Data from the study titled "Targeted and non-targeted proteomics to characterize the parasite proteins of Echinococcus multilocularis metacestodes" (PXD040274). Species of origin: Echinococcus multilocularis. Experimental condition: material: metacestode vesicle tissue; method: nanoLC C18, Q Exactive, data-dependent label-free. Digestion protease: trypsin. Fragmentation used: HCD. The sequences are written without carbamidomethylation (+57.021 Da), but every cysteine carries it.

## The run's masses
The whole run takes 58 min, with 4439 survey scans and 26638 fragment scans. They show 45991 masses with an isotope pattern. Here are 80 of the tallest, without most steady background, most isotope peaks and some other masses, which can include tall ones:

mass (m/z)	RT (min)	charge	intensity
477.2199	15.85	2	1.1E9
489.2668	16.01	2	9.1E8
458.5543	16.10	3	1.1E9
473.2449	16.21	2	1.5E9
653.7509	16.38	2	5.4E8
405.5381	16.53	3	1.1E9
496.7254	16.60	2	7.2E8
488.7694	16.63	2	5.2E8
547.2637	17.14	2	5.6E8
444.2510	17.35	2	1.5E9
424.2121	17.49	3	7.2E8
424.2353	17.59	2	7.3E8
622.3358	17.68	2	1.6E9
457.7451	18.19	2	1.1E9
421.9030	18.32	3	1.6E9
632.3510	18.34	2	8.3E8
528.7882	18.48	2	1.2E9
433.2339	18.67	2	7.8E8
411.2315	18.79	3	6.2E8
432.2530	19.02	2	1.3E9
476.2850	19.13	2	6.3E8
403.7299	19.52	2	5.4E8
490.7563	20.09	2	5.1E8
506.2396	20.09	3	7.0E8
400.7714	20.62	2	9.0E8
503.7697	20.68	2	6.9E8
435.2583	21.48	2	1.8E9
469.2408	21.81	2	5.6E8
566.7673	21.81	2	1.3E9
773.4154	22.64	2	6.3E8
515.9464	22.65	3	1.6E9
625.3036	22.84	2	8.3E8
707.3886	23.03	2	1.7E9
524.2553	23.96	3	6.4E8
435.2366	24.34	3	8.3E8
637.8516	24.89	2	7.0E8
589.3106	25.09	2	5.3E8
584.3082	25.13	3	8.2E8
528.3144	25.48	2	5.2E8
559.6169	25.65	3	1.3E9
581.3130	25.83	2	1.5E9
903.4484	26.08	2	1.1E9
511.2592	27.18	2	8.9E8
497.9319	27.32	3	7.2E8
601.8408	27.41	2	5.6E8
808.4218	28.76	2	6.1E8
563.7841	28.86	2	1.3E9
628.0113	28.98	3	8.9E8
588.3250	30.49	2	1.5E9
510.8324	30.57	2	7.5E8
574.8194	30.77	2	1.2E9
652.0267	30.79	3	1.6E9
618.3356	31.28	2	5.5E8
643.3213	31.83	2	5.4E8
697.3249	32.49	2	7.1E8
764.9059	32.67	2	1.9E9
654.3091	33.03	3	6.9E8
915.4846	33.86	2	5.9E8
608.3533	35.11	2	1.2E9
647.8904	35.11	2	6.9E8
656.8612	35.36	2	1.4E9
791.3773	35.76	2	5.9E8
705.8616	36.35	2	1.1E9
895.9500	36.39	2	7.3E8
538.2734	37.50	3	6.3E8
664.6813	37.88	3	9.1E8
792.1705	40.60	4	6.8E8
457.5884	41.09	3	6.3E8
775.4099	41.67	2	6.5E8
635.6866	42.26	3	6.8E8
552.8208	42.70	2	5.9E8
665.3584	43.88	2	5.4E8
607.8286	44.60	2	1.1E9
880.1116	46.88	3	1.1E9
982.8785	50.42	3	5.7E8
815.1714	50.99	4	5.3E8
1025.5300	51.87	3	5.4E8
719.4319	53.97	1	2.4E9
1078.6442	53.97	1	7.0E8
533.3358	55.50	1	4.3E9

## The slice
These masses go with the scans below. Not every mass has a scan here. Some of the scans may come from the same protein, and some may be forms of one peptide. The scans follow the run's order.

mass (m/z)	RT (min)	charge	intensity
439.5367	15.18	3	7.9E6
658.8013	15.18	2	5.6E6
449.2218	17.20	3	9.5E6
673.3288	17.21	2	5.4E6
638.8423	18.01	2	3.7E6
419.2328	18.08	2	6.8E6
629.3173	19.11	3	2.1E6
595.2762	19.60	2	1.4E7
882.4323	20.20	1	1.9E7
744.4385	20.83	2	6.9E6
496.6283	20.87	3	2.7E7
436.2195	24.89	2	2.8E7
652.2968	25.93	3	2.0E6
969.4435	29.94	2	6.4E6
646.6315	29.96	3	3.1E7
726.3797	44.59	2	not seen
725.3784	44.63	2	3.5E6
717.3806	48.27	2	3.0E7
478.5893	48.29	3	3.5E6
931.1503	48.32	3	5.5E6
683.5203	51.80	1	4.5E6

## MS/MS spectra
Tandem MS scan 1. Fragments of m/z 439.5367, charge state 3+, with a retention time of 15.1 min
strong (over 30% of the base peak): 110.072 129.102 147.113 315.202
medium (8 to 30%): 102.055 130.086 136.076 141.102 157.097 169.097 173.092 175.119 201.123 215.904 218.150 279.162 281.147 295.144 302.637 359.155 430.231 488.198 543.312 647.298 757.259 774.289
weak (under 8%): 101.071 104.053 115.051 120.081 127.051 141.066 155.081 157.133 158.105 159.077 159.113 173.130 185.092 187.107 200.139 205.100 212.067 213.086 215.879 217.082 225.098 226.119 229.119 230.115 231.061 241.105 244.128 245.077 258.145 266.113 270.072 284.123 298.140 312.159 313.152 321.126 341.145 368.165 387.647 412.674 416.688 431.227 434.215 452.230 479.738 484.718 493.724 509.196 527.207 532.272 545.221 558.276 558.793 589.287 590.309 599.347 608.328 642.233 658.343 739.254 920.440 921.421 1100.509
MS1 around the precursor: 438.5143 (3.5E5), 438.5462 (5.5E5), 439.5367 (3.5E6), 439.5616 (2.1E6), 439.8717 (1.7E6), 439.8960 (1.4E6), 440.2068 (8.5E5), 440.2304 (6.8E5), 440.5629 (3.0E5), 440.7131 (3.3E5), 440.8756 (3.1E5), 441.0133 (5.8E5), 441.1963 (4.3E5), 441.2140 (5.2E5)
Possible identities:
1. KDDEGNDLDPAK, confident, 99%
Source protein: Heterolocus tagous nuclear ribonucleoprotein k (EmuJ_000156500, A0A087VZJ6)
Peak annotations:
ion	m/z
imm. E	102.06
y1-H2O	129.10
y1-NH3	130.09
PA-CO internal	141.10
y1	147.11
y3++	158.11
PA internal	169.10
DP-CO internal	185.09
y2-H2O	200.14
y2-NH3	201.12
DP internal	213.09
DE-CO internal	217.08
y2	218.15
b2-H2O	226.12
DL internal	229.12
DD internal	231.06
b2	244.13
DE internal	245.08
DPA internal	284.12
y3	315.20
b6-H2O++	321.13
b3-H2O	341.15
b3	359.16
b7++	387.65
y4	430.23
b4	488.20
b5-H2O	527.21
y5	543.31
b5	545.22
b6-NH3	642.23
y6	658.34
b7-NH3	757.26
b7	774.29

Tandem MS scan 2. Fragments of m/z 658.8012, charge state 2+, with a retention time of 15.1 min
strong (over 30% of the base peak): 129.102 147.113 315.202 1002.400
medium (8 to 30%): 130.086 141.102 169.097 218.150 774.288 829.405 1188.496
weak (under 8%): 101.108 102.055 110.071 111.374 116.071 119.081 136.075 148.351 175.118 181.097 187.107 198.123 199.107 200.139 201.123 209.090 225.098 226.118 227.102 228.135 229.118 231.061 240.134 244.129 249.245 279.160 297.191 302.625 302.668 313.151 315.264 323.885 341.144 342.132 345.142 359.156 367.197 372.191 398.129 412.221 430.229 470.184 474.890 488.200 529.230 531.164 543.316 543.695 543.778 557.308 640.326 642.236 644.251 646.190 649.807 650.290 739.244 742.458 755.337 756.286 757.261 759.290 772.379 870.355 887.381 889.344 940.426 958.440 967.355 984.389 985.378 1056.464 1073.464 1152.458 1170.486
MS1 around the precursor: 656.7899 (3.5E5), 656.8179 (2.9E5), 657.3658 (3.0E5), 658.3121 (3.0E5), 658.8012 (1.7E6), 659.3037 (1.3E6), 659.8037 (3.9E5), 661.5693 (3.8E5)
The same neutral mass as scan 1, in a different charge state and at about the same time. The peaks in common include that scan's b3, b4, b7, y1, y2, y3, y4 and y5.
Possible identities:
1. KDDEGNDLDPAK, confident, 99%
Source protein: Heterolocus tagous nuclear ribonucleoprotein k (EmuJ_000156500, A0A087VZJ6)
Peak annotations:
ion	m/z
a1	101.11
imm. E	102.06
y1-H2O	129.10
y1-NH3	130.09
PA-CO internal	141.10
y1	147.11
PA internal	169.10
y2-H2O	200.14
y2-NH3	201.12
y2	218.15
b2-H2O	226.12
b2-NH3	227.10
DL internal	229.12
DD internal	231.06
b2	244.13
y3-H2O	297.19
y3	315.20
b3-H2O	341.14
b3-NH3	342.13
b3	359.16
y4-H2O	412.22
y4	430.23
b4-H2O	470.18
b4	488.20
y5	543.32
y6-H2O	640.33
b6-NH3	642.24
prec-NH3++	650.29
b7-H2O	756.29
b7-NH3	757.26
y7	772.38
b7	774.29
y8	829.41
b8-NH3	870.36
b8	887.38
y9-H2O	940.43
y9	958.44
b9-H2O	984.39
b9-NH3	985.38
b9	1002.40
y10	1073.46
b11	1170.49
y11	1188.50

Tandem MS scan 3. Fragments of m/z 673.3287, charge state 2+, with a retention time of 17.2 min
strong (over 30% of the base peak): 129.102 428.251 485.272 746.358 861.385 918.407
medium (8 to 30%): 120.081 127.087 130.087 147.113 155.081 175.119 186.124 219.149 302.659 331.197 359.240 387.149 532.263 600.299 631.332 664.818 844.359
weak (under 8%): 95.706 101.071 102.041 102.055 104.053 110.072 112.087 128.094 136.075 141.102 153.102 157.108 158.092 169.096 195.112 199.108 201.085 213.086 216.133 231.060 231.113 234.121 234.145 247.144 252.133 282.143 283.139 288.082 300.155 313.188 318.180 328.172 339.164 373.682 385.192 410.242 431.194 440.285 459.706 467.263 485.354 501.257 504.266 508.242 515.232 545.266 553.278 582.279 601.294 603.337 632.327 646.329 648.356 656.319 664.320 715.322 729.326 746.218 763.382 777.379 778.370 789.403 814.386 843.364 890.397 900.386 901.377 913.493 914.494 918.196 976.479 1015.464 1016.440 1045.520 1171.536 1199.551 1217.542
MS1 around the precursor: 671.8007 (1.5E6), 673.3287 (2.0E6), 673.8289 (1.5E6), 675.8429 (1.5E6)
Possible identities:
1. RGNGFVDDGPPSK, confident, 99%
Source protein: Heterolocus tagous nuclear ribonucleoprotein k (EmuJ_000156500, A0A087VZJ6)
Peak annotations:
ion	m/z
imm. R-NH3	112.09
imm. F	120.08
GP-CO internal	127.09
y1-H2O	129.10
y1-NH3	130.09
y1	147.11
GP internal	155.08
PP internal	195.11
y2-H2O	216.13
FV-CO internal	219.15
DD internal	231.06
y2	234.15
FV internal	247.14
GPP internal	252.13
PPS internal	282.14
DDG internal	288.08
y3-H2O	313.19
b3	328.17
y3	331.20
GPPS internal	339.16
b7++	373.68
b4	385.19
VDDG internal	387.15
y4-H2O	410.24
y4	428.25
b8++	431.19
b9++	459.71
y5-H2O	467.26
y5	485.27
a5	504.27
b5-NH3	515.23
b5	532.26
y6	600.30
a6	603.34
b6	631.33
prec-H2O++	664.32
prec-NH3++	664.82
y7	715.32
b7-NH3	729.33
b7	746.36
y8	814.39
b8-NH3	844.36
b8	861.39
b9-NH3	901.38
b9	918.41
b10	1015.46
y12-H2O	1171.54
b12	1199.55

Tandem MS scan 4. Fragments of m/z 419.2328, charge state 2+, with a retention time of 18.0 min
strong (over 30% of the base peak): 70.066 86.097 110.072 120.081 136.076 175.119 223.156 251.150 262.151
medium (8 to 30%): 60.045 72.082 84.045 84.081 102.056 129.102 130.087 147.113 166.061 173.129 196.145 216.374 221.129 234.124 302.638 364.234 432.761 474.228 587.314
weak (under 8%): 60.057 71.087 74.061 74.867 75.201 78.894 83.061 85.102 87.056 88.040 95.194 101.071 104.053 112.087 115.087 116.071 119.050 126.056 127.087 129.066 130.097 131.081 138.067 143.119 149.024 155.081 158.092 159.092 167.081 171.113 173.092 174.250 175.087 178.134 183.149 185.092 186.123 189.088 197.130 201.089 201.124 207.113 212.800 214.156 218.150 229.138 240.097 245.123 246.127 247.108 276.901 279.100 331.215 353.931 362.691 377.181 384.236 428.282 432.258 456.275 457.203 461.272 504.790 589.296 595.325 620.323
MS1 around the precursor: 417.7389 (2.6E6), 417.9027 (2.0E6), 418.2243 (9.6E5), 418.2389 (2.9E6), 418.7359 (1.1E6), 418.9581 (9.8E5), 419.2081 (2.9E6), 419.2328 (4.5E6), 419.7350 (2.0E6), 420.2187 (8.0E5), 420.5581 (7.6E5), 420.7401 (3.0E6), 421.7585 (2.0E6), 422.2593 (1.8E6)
Possible identities:
1. LHIPDSR, confident, 99%
Source protein: Heterolocus tagous nuclear ribonucleoprotein k (EmuJ_000156500, A0A087VZJ6)
Peak annotations:
ion	m/z
imm. S	60.05
imm. P	70.07
imm. L/I	86.10
imm. D	88.04
imm. H	110.07
imm. R-NH3	112.09
y1-NH3	158.09
y1	175.12
a2	223.16
y2-NH3	245.12
b2	251.15
y2	262.15
y6++	362.69
b3	364.23
y3	377.18
y4-NH3	457.20
y4	474.23
y5	587.31

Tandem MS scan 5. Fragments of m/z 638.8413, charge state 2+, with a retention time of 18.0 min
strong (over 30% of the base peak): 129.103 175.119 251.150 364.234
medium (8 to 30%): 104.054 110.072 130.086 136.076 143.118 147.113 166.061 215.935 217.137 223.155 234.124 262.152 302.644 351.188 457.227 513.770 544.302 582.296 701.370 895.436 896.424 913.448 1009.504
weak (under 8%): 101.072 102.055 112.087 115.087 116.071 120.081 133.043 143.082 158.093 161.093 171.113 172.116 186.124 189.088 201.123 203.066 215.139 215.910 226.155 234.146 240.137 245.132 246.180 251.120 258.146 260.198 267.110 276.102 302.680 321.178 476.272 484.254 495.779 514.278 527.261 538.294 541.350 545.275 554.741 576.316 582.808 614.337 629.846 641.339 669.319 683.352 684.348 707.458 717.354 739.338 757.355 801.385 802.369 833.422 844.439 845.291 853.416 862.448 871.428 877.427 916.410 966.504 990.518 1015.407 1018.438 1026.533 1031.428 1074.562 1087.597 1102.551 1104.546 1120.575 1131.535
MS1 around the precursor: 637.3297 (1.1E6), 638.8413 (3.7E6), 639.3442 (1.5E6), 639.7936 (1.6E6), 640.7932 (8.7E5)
Relative to scan 4, the neutral mass is about 439.22 Da heavier. The peaks in common include that scan's b2, b3 and y1. Shifted by that mass, divided by the ion's charge: that scan's y2 to 701.37 (y6 here), y4 to 913.45 (y8 here), y5 to 1026.53 (y9 here), y6++ to 582.30 (y10++ here).
Possible identities:
1. LHIPDSRGPER, confident, 99%
Source protein: Heterolocus tagous nuclear ribonucleoprotein k (EmuJ_000156500, A0A087VZJ6)
Peak annotations:
ion	m/z
imm. E	102.06
imm. H	110.07
imm. R-NH3	112.09
y1-NH3	158.09
y1	175.12
DS internal	203.07
a2	223.16
b2	251.15
y6++	351.19
b3	364.23
y8++	457.23
y9++	513.77
b5	576.32
y10++	582.30
y5	614.34
y6-H2O	683.35
y6-NH3	684.35
y6	701.37
y8-H2O	895.44
y8-NH3	896.42
y8	913.45
y9-NH3	1009.50
y9	1026.53

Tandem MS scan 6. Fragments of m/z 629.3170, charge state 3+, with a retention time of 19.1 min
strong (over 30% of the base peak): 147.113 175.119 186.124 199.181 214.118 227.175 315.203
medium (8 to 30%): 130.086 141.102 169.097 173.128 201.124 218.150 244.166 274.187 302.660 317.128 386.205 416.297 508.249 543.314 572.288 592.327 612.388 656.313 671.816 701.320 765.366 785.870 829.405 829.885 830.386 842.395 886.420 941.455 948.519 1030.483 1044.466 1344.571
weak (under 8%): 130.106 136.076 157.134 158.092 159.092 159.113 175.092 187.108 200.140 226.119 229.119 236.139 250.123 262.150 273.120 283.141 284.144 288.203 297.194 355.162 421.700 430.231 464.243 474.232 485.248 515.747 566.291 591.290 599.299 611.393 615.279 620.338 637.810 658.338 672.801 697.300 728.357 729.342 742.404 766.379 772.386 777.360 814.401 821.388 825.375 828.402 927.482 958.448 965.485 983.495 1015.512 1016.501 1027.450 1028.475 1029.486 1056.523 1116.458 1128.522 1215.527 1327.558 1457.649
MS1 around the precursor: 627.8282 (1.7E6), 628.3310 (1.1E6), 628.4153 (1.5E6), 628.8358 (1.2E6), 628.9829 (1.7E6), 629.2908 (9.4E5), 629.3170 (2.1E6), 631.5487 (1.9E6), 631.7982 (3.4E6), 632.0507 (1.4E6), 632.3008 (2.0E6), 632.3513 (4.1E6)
Possible identities:
1. LLEGRKDDEGNDLDPAK picked at isotope +1, confident, 99%
Source protein: Heterolocus tagous nuclear ribonucleoprotein k (EmuJ_000156500, A0A087VZJ6)
Peak annotations:
ion	m/z
y1-NH3	130.09
y1	147.11
a2	199.18
y2-H2O	200.14
y2-NH3	201.12
y2	218.15
b2	227.18
y3-H2O	297.19
y3	315.20
y4	430.23
b8++	464.24
y5	543.31
y16+++	591.29
y6	658.34
b12++	671.82
b13++	728.36
y14++	765.37
y7	772.39
b14-NH3++	777.36
b14++	785.87
y8	829.41
y15++	829.89
y15++ isotope	830.39
y16++	886.42
b8	927.48
y9	958.45
b9	1056.52

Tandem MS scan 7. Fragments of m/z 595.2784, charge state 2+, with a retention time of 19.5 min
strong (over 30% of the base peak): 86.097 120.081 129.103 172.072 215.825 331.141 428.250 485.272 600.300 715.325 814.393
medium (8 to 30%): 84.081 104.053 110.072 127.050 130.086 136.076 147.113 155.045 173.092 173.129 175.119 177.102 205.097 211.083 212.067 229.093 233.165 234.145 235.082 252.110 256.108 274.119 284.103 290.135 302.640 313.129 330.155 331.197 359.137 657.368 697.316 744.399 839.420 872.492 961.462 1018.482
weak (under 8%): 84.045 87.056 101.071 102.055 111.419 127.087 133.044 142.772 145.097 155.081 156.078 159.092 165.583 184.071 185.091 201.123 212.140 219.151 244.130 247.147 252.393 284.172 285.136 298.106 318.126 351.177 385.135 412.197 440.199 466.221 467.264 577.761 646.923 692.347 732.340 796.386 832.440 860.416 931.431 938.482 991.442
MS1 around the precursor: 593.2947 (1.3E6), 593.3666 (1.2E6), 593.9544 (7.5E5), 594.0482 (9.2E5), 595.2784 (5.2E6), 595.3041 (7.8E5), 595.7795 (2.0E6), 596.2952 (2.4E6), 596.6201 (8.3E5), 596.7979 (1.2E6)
Relative to scan 3, the neutral mass is about 156.10 Da lighter. Shared peaks include that scan's y1, y2, y3, y4, y5, y6, y7 and y8. Moved by the same mass: scan 3's b3 to 172.07 (b2 here), b4 to 229.09 (b3 here).
Possible identities:
1. GNGFVDDGPPSK, confident, 99%
Source protein: Heterolocus tagous nuclear ribonucleoprotein k (EmuJ_000156500, A0A087VZJ6)
Peak annotations:
ion	m/z
imm. K-NH3	84.08
imm. N	87.06
imm. F	120.08
GP-CO internal	127.09
y1-H2O	129.10
y1-NH3	130.09
y1	147.11
b2-NH3	155.05
GP internal	155.08
b2	172.07
GF-CO internal	177.10
PS internal	185.09
GF internal	205.10
b3-H2O	211.08
b3-NH3	212.07
b3	229.09
y2	234.15
y3	331.20
b4-NH3	359.14
DDGP internal	385.14
y4	428.25
y5-H2O	467.26
y5	485.27
y6	600.30
y7-H2O	697.32
y7	715.33
y8-H2O	796.39
y8	814.39
y9	961.46
y10	1018.48

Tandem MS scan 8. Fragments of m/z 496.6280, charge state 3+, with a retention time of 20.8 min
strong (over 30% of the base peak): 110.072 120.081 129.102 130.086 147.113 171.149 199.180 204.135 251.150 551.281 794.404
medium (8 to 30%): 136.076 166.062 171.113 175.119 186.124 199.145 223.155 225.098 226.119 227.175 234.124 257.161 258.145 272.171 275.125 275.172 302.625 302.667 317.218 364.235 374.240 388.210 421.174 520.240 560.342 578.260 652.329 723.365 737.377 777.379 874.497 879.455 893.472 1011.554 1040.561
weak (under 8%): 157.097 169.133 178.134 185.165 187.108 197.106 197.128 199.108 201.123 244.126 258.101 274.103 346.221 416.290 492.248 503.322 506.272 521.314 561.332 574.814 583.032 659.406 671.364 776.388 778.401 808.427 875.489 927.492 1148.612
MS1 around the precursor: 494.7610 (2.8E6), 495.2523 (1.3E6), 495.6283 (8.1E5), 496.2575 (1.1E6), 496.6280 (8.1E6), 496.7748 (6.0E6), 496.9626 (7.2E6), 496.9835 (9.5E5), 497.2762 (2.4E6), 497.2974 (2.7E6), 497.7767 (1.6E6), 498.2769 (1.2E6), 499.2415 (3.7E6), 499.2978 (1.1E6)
Possible identities:
1. ILIHHSQVGSVIGK, confident, 99%
Source protein: Heterolocus tagous nuclear ribonucleoprotein k (EmuJ_000156500, A0A087VZJ6)
Peak annotations:
ion	m/z
imm. H	110.07
y1-H2O	129.10
y1-NH3	130.09
y1	147.11
y2-H2O	186.12
y2-NH3	187.11
a2	199.18
y2	204.14
b2	227.18
y3	317.22
LIH internal	364.24
IHH internal	388.21
y4	416.29
y5	503.32
y6	560.34
y11++	574.81
y7	659.41
y9	874.50
y10	1011.55
y11	1148.61
Another precursor seems to contribute: IGVATPGSYK, charge 2, m/z 496.77; its peaks: b2 171.11, y5 551.28, y6 652.33, y7 723.37, y9 879.46

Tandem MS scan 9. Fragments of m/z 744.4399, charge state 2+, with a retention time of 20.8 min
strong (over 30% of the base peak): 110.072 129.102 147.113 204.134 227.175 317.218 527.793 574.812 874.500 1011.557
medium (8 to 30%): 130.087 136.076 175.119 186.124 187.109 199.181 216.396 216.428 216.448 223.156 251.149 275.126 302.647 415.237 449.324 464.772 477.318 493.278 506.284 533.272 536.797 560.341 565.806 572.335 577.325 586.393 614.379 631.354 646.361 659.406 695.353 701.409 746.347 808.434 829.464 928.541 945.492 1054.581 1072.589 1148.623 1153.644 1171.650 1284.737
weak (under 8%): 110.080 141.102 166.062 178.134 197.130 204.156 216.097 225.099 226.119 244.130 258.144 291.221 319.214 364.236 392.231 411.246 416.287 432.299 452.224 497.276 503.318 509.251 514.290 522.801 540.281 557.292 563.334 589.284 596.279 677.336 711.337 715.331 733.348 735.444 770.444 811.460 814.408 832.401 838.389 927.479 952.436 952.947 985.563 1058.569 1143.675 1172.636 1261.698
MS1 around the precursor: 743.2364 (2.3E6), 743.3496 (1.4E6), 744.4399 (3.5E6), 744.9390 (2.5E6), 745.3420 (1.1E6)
Same neutral mass as scan 8, in a different charge state and at about the same time. The peaks in common include scan 8's y4, y5, y6, y7, y9, y10, y11 and y11++.
Possible identities:
1. ILIHHSQVGSVIGK, confident, 99%
Source protein: Heterolocus tagous nuclear ribonucleoprotein k (EmuJ_000156500, A0A087VZJ6)
Peak annotations:
ion	m/z
imm. H	110.07
y1-H2O	129.10
y1-NH3	130.09
y1	147.11
y2-H2O	186.12
y2-NH3	187.11
a2	199.18
y2	204.13
SQ internal	216.10
IH-CO internal	223.16
HS internal	225.10
VGS-H2O internal	226.12
b2	227.18
VGS internal	244.13
IH internal	251.15
HH internal	275.13
y3	317.22
LIH internal	364.24
b7++	415.24
y4	416.29
a4	449.32
HSQV internal	452.22
b8++	464.77
b4	477.32
b9++	493.28
y10-H2O++	497.28
y5	503.32
y10++	506.28
b10-H2O++	527.79
b10++	536.80
y6	560.34
y11-H2O++	565.81
y11++	574.81
b11-H2O++	577.33
b5	614.38
y12++	631.35
y7	659.41
b6	701.41
y8-NH3	770.44
b7-H2O	811.46
b7	829.46
y9	874.50
b8	928.54
b9	985.56
y10	1011.56
b10-H2O	1054.58
b10	1072.59
y11	1148.62
b11-H2O	1153.64
b11	1171.65
y12	1261.70
b12	1284.74

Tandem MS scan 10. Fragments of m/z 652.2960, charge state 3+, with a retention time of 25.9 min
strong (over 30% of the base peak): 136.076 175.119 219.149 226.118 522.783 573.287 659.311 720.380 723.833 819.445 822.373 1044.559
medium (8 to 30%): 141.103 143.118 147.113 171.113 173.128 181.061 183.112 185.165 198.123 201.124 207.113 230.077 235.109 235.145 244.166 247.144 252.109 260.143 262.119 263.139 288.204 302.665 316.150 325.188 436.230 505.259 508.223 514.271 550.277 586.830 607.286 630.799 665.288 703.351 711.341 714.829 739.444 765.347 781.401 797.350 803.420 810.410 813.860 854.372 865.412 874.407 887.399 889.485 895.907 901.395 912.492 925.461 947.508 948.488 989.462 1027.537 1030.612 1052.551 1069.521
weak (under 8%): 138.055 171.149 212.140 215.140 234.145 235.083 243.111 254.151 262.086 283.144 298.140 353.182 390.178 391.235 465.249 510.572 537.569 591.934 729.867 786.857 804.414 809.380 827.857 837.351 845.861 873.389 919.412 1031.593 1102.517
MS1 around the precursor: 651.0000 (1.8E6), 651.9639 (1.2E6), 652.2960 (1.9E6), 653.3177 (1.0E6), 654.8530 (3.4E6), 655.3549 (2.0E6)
Possible identities:
1. VFNM(ox)EGDRPNICGCLR picked at isotope +1, confident, 99%
Source protein: Heterolocus tagous nuclear ribonucleoprotein k (EmuJ_000156500, A0A087VZJ6)
Peak annotations:
ion	m/z
y1	175.12
a2	219.15
b2	247.14
y2	288.20
PNI internal	325.19
y4	505.26
b4	508.22
y9++	573.29
y10++	630.80
y11++	659.31
y5	665.29
y12-H2O++	714.83
y12++	723.83
y13-CH4SO++	765.35
y13++	797.35
y14-CH4SO++	822.37
y14-NH3++	845.86
y14++	854.37
y8	989.46

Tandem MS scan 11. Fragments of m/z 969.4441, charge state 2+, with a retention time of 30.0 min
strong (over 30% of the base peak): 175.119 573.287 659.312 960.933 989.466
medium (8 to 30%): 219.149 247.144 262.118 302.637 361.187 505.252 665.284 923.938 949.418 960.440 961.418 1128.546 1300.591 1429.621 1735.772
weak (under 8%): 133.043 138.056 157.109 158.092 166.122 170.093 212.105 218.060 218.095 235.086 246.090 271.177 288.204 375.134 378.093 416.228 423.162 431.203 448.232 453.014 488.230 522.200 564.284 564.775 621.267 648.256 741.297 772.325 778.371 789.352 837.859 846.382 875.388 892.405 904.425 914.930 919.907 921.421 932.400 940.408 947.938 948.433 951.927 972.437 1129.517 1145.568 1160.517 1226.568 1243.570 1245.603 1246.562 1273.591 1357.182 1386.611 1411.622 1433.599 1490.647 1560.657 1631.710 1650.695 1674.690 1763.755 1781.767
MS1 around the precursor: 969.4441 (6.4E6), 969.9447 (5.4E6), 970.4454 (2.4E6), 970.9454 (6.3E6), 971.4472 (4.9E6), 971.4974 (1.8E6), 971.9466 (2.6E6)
Possible identities:
1. VFNMEGDRPNICGCLR, confident, 99%
Source protein: Heterolocus tagous nuclear ribonucleoprotein k (EmuJ_000156500, A0A087VZJ6)
Peak annotations:
ion	m/z
imm. C(cam)	133.04
y1-H2O	157.11
y1-NH3	158.09
y1	175.12
PN internal	212.11
CG internal	218.06
NM-CO internal	218.10
a2	219.15
NM internal	246.09
b2	247.14
FN internal	262.12
y2-NH3	271.18
y2	288.20
b3	361.19
NME internal	375.13
CGC internal	378.09
y3-NH3	431.20
y3	448.23
y4-NH3	488.23
y4	505.25
FNME internal	522.20
y9-NH3++	564.78
y9++	573.29
b5	621.27
y5-NH3	648.26
y11++	659.31
y5	665.28
y6	778.37
y13++	789.35
y14-NH3++	837.86
y14++	846.38
y7-NH3	875.39
y7	892.41
y15++	919.91
a8	921.42
b8-NH3	932.40
b8	949.42
prec-H2O++	960.44
prec-NH3++	960.93
y8-NH3	972.44
y8	989.47
y9-NH3	1128.55
y9	1145.57
b10	1160.52
y10-NH3	1243.57
a11	1245.60
b11	1273.59
y11-NH3	1300.59
y12-NH3	1429.62
b13	1490.65
y13-NH3	1560.66
b14	1650.70
a15	1735.77
b15	1763.76

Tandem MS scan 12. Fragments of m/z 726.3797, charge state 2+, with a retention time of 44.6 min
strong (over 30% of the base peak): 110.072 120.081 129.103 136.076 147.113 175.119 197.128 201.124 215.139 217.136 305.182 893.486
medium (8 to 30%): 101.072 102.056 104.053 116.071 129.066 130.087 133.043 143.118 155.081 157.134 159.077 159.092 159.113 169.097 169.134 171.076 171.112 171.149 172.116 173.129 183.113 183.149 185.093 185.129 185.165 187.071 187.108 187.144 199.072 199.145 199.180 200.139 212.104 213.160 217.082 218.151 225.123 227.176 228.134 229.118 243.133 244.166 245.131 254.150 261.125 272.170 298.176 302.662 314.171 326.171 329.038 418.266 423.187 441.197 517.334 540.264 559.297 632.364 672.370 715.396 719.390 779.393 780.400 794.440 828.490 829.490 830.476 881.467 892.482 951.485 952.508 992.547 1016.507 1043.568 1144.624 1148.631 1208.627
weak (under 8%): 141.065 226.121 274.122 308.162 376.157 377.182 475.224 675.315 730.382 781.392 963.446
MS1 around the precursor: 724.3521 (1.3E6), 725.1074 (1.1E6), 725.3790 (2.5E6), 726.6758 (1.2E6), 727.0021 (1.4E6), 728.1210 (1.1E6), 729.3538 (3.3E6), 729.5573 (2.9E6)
Possible identities:
1. ELTDVLM(ox)DVLSAK picked at isotope +2, confident, 99%
Source protein: Heterolocus tagous nuclear ribonucleoprotein k (EmuJ_000156500, A0A087VZJ6)
Peak annotations:
ion	m/z
a1	102.06
imm. M	104.05
y1-H2O	129.10
y1-NH3	130.09
y1	147.11
y2-H2O	200.14
y2-NH3	201.12
a2	215.14
y2	218.15
b2-H2O	225.12
b2	243.13
y3	305.18
b3-H2O	326.17
LM(ox)D internal	376.16
y4	418.27
b4-H2O	441.20
DVLM(ox) internal	475.22
y5	517.33
b5-H2O	540.26
y6	632.36
y7-CH4SO	715.40
y7	779.39
y7 isotope	780.40
y8	892.48
y8 isotope	893.49

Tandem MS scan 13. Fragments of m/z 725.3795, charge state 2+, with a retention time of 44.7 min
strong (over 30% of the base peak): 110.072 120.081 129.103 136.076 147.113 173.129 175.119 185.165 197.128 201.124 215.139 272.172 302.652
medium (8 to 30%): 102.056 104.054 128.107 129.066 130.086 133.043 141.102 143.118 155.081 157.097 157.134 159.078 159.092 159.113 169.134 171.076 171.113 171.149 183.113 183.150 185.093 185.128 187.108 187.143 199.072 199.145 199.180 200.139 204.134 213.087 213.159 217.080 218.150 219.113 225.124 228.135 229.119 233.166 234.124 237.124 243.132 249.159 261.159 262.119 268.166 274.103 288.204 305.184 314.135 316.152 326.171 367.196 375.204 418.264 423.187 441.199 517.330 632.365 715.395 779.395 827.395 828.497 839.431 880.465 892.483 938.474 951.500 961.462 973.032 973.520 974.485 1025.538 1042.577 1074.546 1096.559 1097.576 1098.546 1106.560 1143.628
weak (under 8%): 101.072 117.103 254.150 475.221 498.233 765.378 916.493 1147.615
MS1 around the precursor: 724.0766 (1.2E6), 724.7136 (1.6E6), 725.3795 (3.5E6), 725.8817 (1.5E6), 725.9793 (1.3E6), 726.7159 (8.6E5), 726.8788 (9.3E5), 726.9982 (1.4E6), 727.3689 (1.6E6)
Possible identities:
1. ELTDVLM(ox)DVLSAK, confident, 99%
Source protein: Heterolocus tagous nuclear ribonucleoprotein k (EmuJ_000156500, A0A087VZJ6)
Peak annotations:
ion	m/z
a1	102.06
imm. M	104.05
y1-H2O	129.10
y1-NH3	130.09
y1	147.11
y2-H2O	200.14
y2-NH3	201.12
a2	215.14
y2	218.15
b2-H2O	225.12
b2	243.13
y3	305.18
TDV internal	316.15
b3-H2O	326.17
y4	418.26
b4-H2O	441.20
DVLM(ox) internal	475.22
y5	517.33
y6	632.37
y7-CH4SO	715.40
y7	779.40
y8	892.48
y9-H2O	973.52
y10-CH4SO	1042.58
y10	1106.56
y11-CH4SO	1143.63

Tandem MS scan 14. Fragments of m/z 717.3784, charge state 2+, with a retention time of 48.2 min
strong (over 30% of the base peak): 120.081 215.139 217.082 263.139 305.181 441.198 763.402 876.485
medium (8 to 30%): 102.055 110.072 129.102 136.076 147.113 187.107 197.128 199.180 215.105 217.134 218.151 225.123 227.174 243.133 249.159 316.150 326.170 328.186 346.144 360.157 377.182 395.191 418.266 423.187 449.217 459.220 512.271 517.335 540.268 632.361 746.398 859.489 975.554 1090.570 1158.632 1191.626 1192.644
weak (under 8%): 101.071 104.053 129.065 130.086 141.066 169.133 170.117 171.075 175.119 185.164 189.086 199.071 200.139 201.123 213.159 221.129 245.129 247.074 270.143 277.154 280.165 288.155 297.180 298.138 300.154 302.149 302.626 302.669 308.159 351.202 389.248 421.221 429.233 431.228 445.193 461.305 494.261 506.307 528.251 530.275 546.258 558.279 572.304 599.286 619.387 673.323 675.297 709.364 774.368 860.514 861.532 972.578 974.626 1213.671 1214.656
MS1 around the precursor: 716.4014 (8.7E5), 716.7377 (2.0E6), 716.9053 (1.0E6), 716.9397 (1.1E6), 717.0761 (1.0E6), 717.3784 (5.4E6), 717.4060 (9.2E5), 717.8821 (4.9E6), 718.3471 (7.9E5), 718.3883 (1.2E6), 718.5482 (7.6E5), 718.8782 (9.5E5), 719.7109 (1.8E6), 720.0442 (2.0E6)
Compared with scan 13, this peptide measures about 16.00 Da lighter. Recurring here: scan 13's b2, y1, y2, y3, y4, y5 and y6. Shifted by that mass: that scan's y7 to 763.40, y8 to 876.49.
Possible identities:
1. ELTDVLMDVLSAK, fairly confident, 90%
Source protein: Heterolocus tagous nuclear ribonucleoprotein k (EmuJ_000156500, A0A087VZJ6)
Peak annotations:
ion	m/z
a1	102.06
imm. M	104.05
y1-H2O	129.10
y1-NH3	130.09
y1	147.11
VL-CO internal	185.16
TD-CO internal	189.09
TD-H2O internal	199.07
y2-H2O	200.14
y2-NH3	201.12
VL internal	213.16
a2	215.14
TD internal	217.08
y2	218.15
b2-H2O	225.12
b2	243.13
MD internal	247.07
y3-NH3	288.16
TDV-H2O internal	298.14
y3	305.18
TDV internal	316.15
b3-H2O	326.17
DVL internal	328.19
MDV internal	346.14
LMD internal	360.16
y4	418.27
LTDV internal	429.23
b4-H2O	441.20
y5	517.34
b5-H2O	540.27
b5	558.28
y6	632.36
y7	763.40
y8	876.49
y9	975.55
y11	1191.63

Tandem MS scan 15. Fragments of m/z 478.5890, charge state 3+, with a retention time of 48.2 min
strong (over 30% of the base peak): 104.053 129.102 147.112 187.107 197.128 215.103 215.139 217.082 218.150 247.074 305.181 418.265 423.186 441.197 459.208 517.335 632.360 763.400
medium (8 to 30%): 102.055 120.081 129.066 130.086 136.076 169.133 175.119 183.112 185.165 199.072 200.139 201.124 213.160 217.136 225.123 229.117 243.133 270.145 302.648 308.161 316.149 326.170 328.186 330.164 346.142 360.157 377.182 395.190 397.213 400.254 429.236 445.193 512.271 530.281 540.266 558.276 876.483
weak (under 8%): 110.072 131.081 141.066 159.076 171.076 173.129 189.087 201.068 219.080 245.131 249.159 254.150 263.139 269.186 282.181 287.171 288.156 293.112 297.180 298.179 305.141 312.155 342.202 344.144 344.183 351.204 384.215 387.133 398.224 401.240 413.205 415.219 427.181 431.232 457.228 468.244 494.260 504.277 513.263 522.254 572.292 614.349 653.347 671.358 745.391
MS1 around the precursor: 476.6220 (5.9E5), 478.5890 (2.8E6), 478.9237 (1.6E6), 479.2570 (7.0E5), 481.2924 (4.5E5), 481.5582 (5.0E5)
The same neutral mass as scan 14, in a different charge state and at about the same time. Recurring here: scan 14's y1, y2, y3, y4, y5, y6, y7 and y8.
Possible identities:
1. ELTDVLMDVLSAK, confident, 99%
Source protein: Heterolocus tagous nuclear ribonucleoprotein k (EmuJ_000156500, A0A087VZJ6)
Peak annotations:
ion	m/z
a1	102.06
imm. M	104.05
y1-H2O	129.10
y1-NH3	130.09
SA-CO internal	131.08
SA-H2O internal	141.07
y1	147.11
SA internal	159.08
VL-CO internal	185.17
DV-CO internal	187.11
TD-CO internal	189.09
TD-H2O internal	199.07
y2-H2O	200.14
y2-NH3	201.12
VL internal	213.16
DV internal	215.10
a2	215.14
TD internal	217.08
LM-CO internal	217.14
y2	218.15
MD-CO internal	219.08
b2-H2O	225.12
b2	243.13
LM internal	245.13
MD internal	247.07
y3-H2O	287.17
y3-NH3	288.16
y3	305.18
LTD-H2O internal	312.16
TDV internal	316.15
b3-H2O	326.17
DVL internal	328.19
LTD internal	330.16
b3	344.18
MDV internal	346.14
LMD internal	360.16
y4-H2O	400.25
y4-NH3	401.24
DVLS internal	415.22
y4	418.27
LTDV internal	429.24
b4-H2O	441.20
b4	459.21
y5	517.34
a5	530.28
b5-H2O	540.27
b5	558.28
y6-H2O	614.35
y6	632.36
b6-H2O	653.35
b6	671.36
y7-H2O	745.39
y7	763.40
y8	876.48

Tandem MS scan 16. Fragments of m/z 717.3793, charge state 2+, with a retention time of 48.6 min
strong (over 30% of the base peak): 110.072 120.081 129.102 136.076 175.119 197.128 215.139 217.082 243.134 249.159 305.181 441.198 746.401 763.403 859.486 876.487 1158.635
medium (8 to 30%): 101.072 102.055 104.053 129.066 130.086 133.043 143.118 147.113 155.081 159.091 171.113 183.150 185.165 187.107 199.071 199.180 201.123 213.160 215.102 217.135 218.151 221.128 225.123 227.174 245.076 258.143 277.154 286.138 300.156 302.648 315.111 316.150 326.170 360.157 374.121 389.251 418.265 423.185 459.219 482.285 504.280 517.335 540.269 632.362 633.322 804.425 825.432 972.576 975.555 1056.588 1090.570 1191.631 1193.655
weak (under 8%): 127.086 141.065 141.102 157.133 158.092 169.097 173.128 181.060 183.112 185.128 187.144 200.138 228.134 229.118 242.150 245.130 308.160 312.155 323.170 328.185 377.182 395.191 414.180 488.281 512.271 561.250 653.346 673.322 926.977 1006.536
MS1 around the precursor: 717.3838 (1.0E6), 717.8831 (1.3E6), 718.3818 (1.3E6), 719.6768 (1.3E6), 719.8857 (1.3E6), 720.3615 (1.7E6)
The same neutral mass as scan 15, at another charge and at about the same time. Recurring here: scan 15's y1, y2, y3, y4, y5, y6, y7 and y8.
Possible identities:
1. ELTDVLMDVLSAK, confident, 99%
Source protein: Heterolocus tagous nuclear ribonucleoprotein k (EmuJ_000156500, A0A087VZJ6)
Peak annotations:
ion	m/z
a1	102.06
imm. M	104.05
y1-H2O	129.10
y1-NH3	130.09
y1	147.11
y2-H2O	200.14
y2-NH3	201.12
a2	215.14
y2	218.15
b2-H2O	225.12
b2	243.13
y3	305.18
TDV internal	316.15
b3-H2O	326.17
DVL internal	328.19
LMD internal	360.16
y4	418.27
b4-H2O	441.20
y9++	488.28
y5	517.34
b5-H2O	540.27
y6	632.36
b6-H2O	653.35
y7	763.40
y8	876.49
y9	975.56
y11	1191.63

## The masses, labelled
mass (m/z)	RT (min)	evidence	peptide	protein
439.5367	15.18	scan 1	KDDEGNDLDPAK	Heterolocus tagous nuclear ribonucleoprotein k (A0A087VZJ6)
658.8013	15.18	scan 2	KDDEGNDLDPAK	Heterolocus tagous nuclear ribonucleoprotein k (A0A087VZJ6)
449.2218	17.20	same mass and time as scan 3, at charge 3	RGNGFVDDGPPSK	Heterolocus tagous nuclear ribonucleoprotein k (A0A087VZJ6)
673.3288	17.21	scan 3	RGNGFVDDGPPSK	Heterolocus tagous nuclear ribonucleoprotein k (A0A087VZJ6)
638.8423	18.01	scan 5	LHIPDSRGPER	Heterolocus tagous nuclear ribonucleoprotein k (A0A087VZJ6)
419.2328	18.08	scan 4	LHIPDSR	Heterolocus tagous nuclear ribonucleoprotein k (A0A087VZJ6)
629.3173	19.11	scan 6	LLEGRKDDEGNDLDPAK picked at isotope +1	Heterolocus tagous nuclear ribonucleoprotein k (A0A087VZJ6)
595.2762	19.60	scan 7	GNGFVDDGPPSK	Heterolocus tagous nuclear ribonucleoprotein k (A0A087VZJ6)
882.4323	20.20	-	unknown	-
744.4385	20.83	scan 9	ILIHHSQVGSVIGK	Heterolocus tagous nuclear ribonucleoprotein k (A0A087VZJ6)
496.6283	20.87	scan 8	ILIHHSQVGSVIGK	Heterolocus tagous nuclear ribonucleoprotein k (A0A087VZJ6)
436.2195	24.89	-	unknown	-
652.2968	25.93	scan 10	VFNM(ox)EGDRPNICGCLR picked at isotope +1	Heterolocus tagous nuclear ribonucleoprotein k (A0A087VZJ6)
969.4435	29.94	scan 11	VFNMEGDRPNICGCLR	Heterolocus tagous nuclear ribonucleoprotein k (A0A087VZJ6)
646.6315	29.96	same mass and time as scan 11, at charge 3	VFNMEGDRPNICGCLR	Heterolocus tagous nuclear ribonucleoprotein k (A0A087VZJ6)
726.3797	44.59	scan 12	ELTDVLM(ox)DVLSAK picked at isotope +2	Heterolocus tagous nuclear ribonucleoprotein k (A0A087VZJ6)
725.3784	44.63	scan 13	ELTDVLM(ox)DVLSAK	Heterolocus tagous nuclear ribonucleoprotein k (A0A087VZJ6)
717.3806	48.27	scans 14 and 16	ELTDVLMDVLSAK	Heterolocus tagous nuclear ribonucleoprotein k (A0A087VZJ6)
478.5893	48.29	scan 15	ELTDVLMDVLSAK	Heterolocus tagous nuclear ribonucleoprotein k (A0A087VZJ6)
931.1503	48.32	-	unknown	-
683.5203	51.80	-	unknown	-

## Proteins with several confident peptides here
- Scans 1, 2, 3, 4, 5, 6, 7, 8, 9, 10, 11, 12, 13, 14, 15 and 16: 9 peptides of Heterolocus tagous nuclear ribonucleoprotein k (EmuJ_000156500, A0A087VZJ6). These scans cover residues 3-15, 57-96, 102-118 and 124-137 of its 274 residues.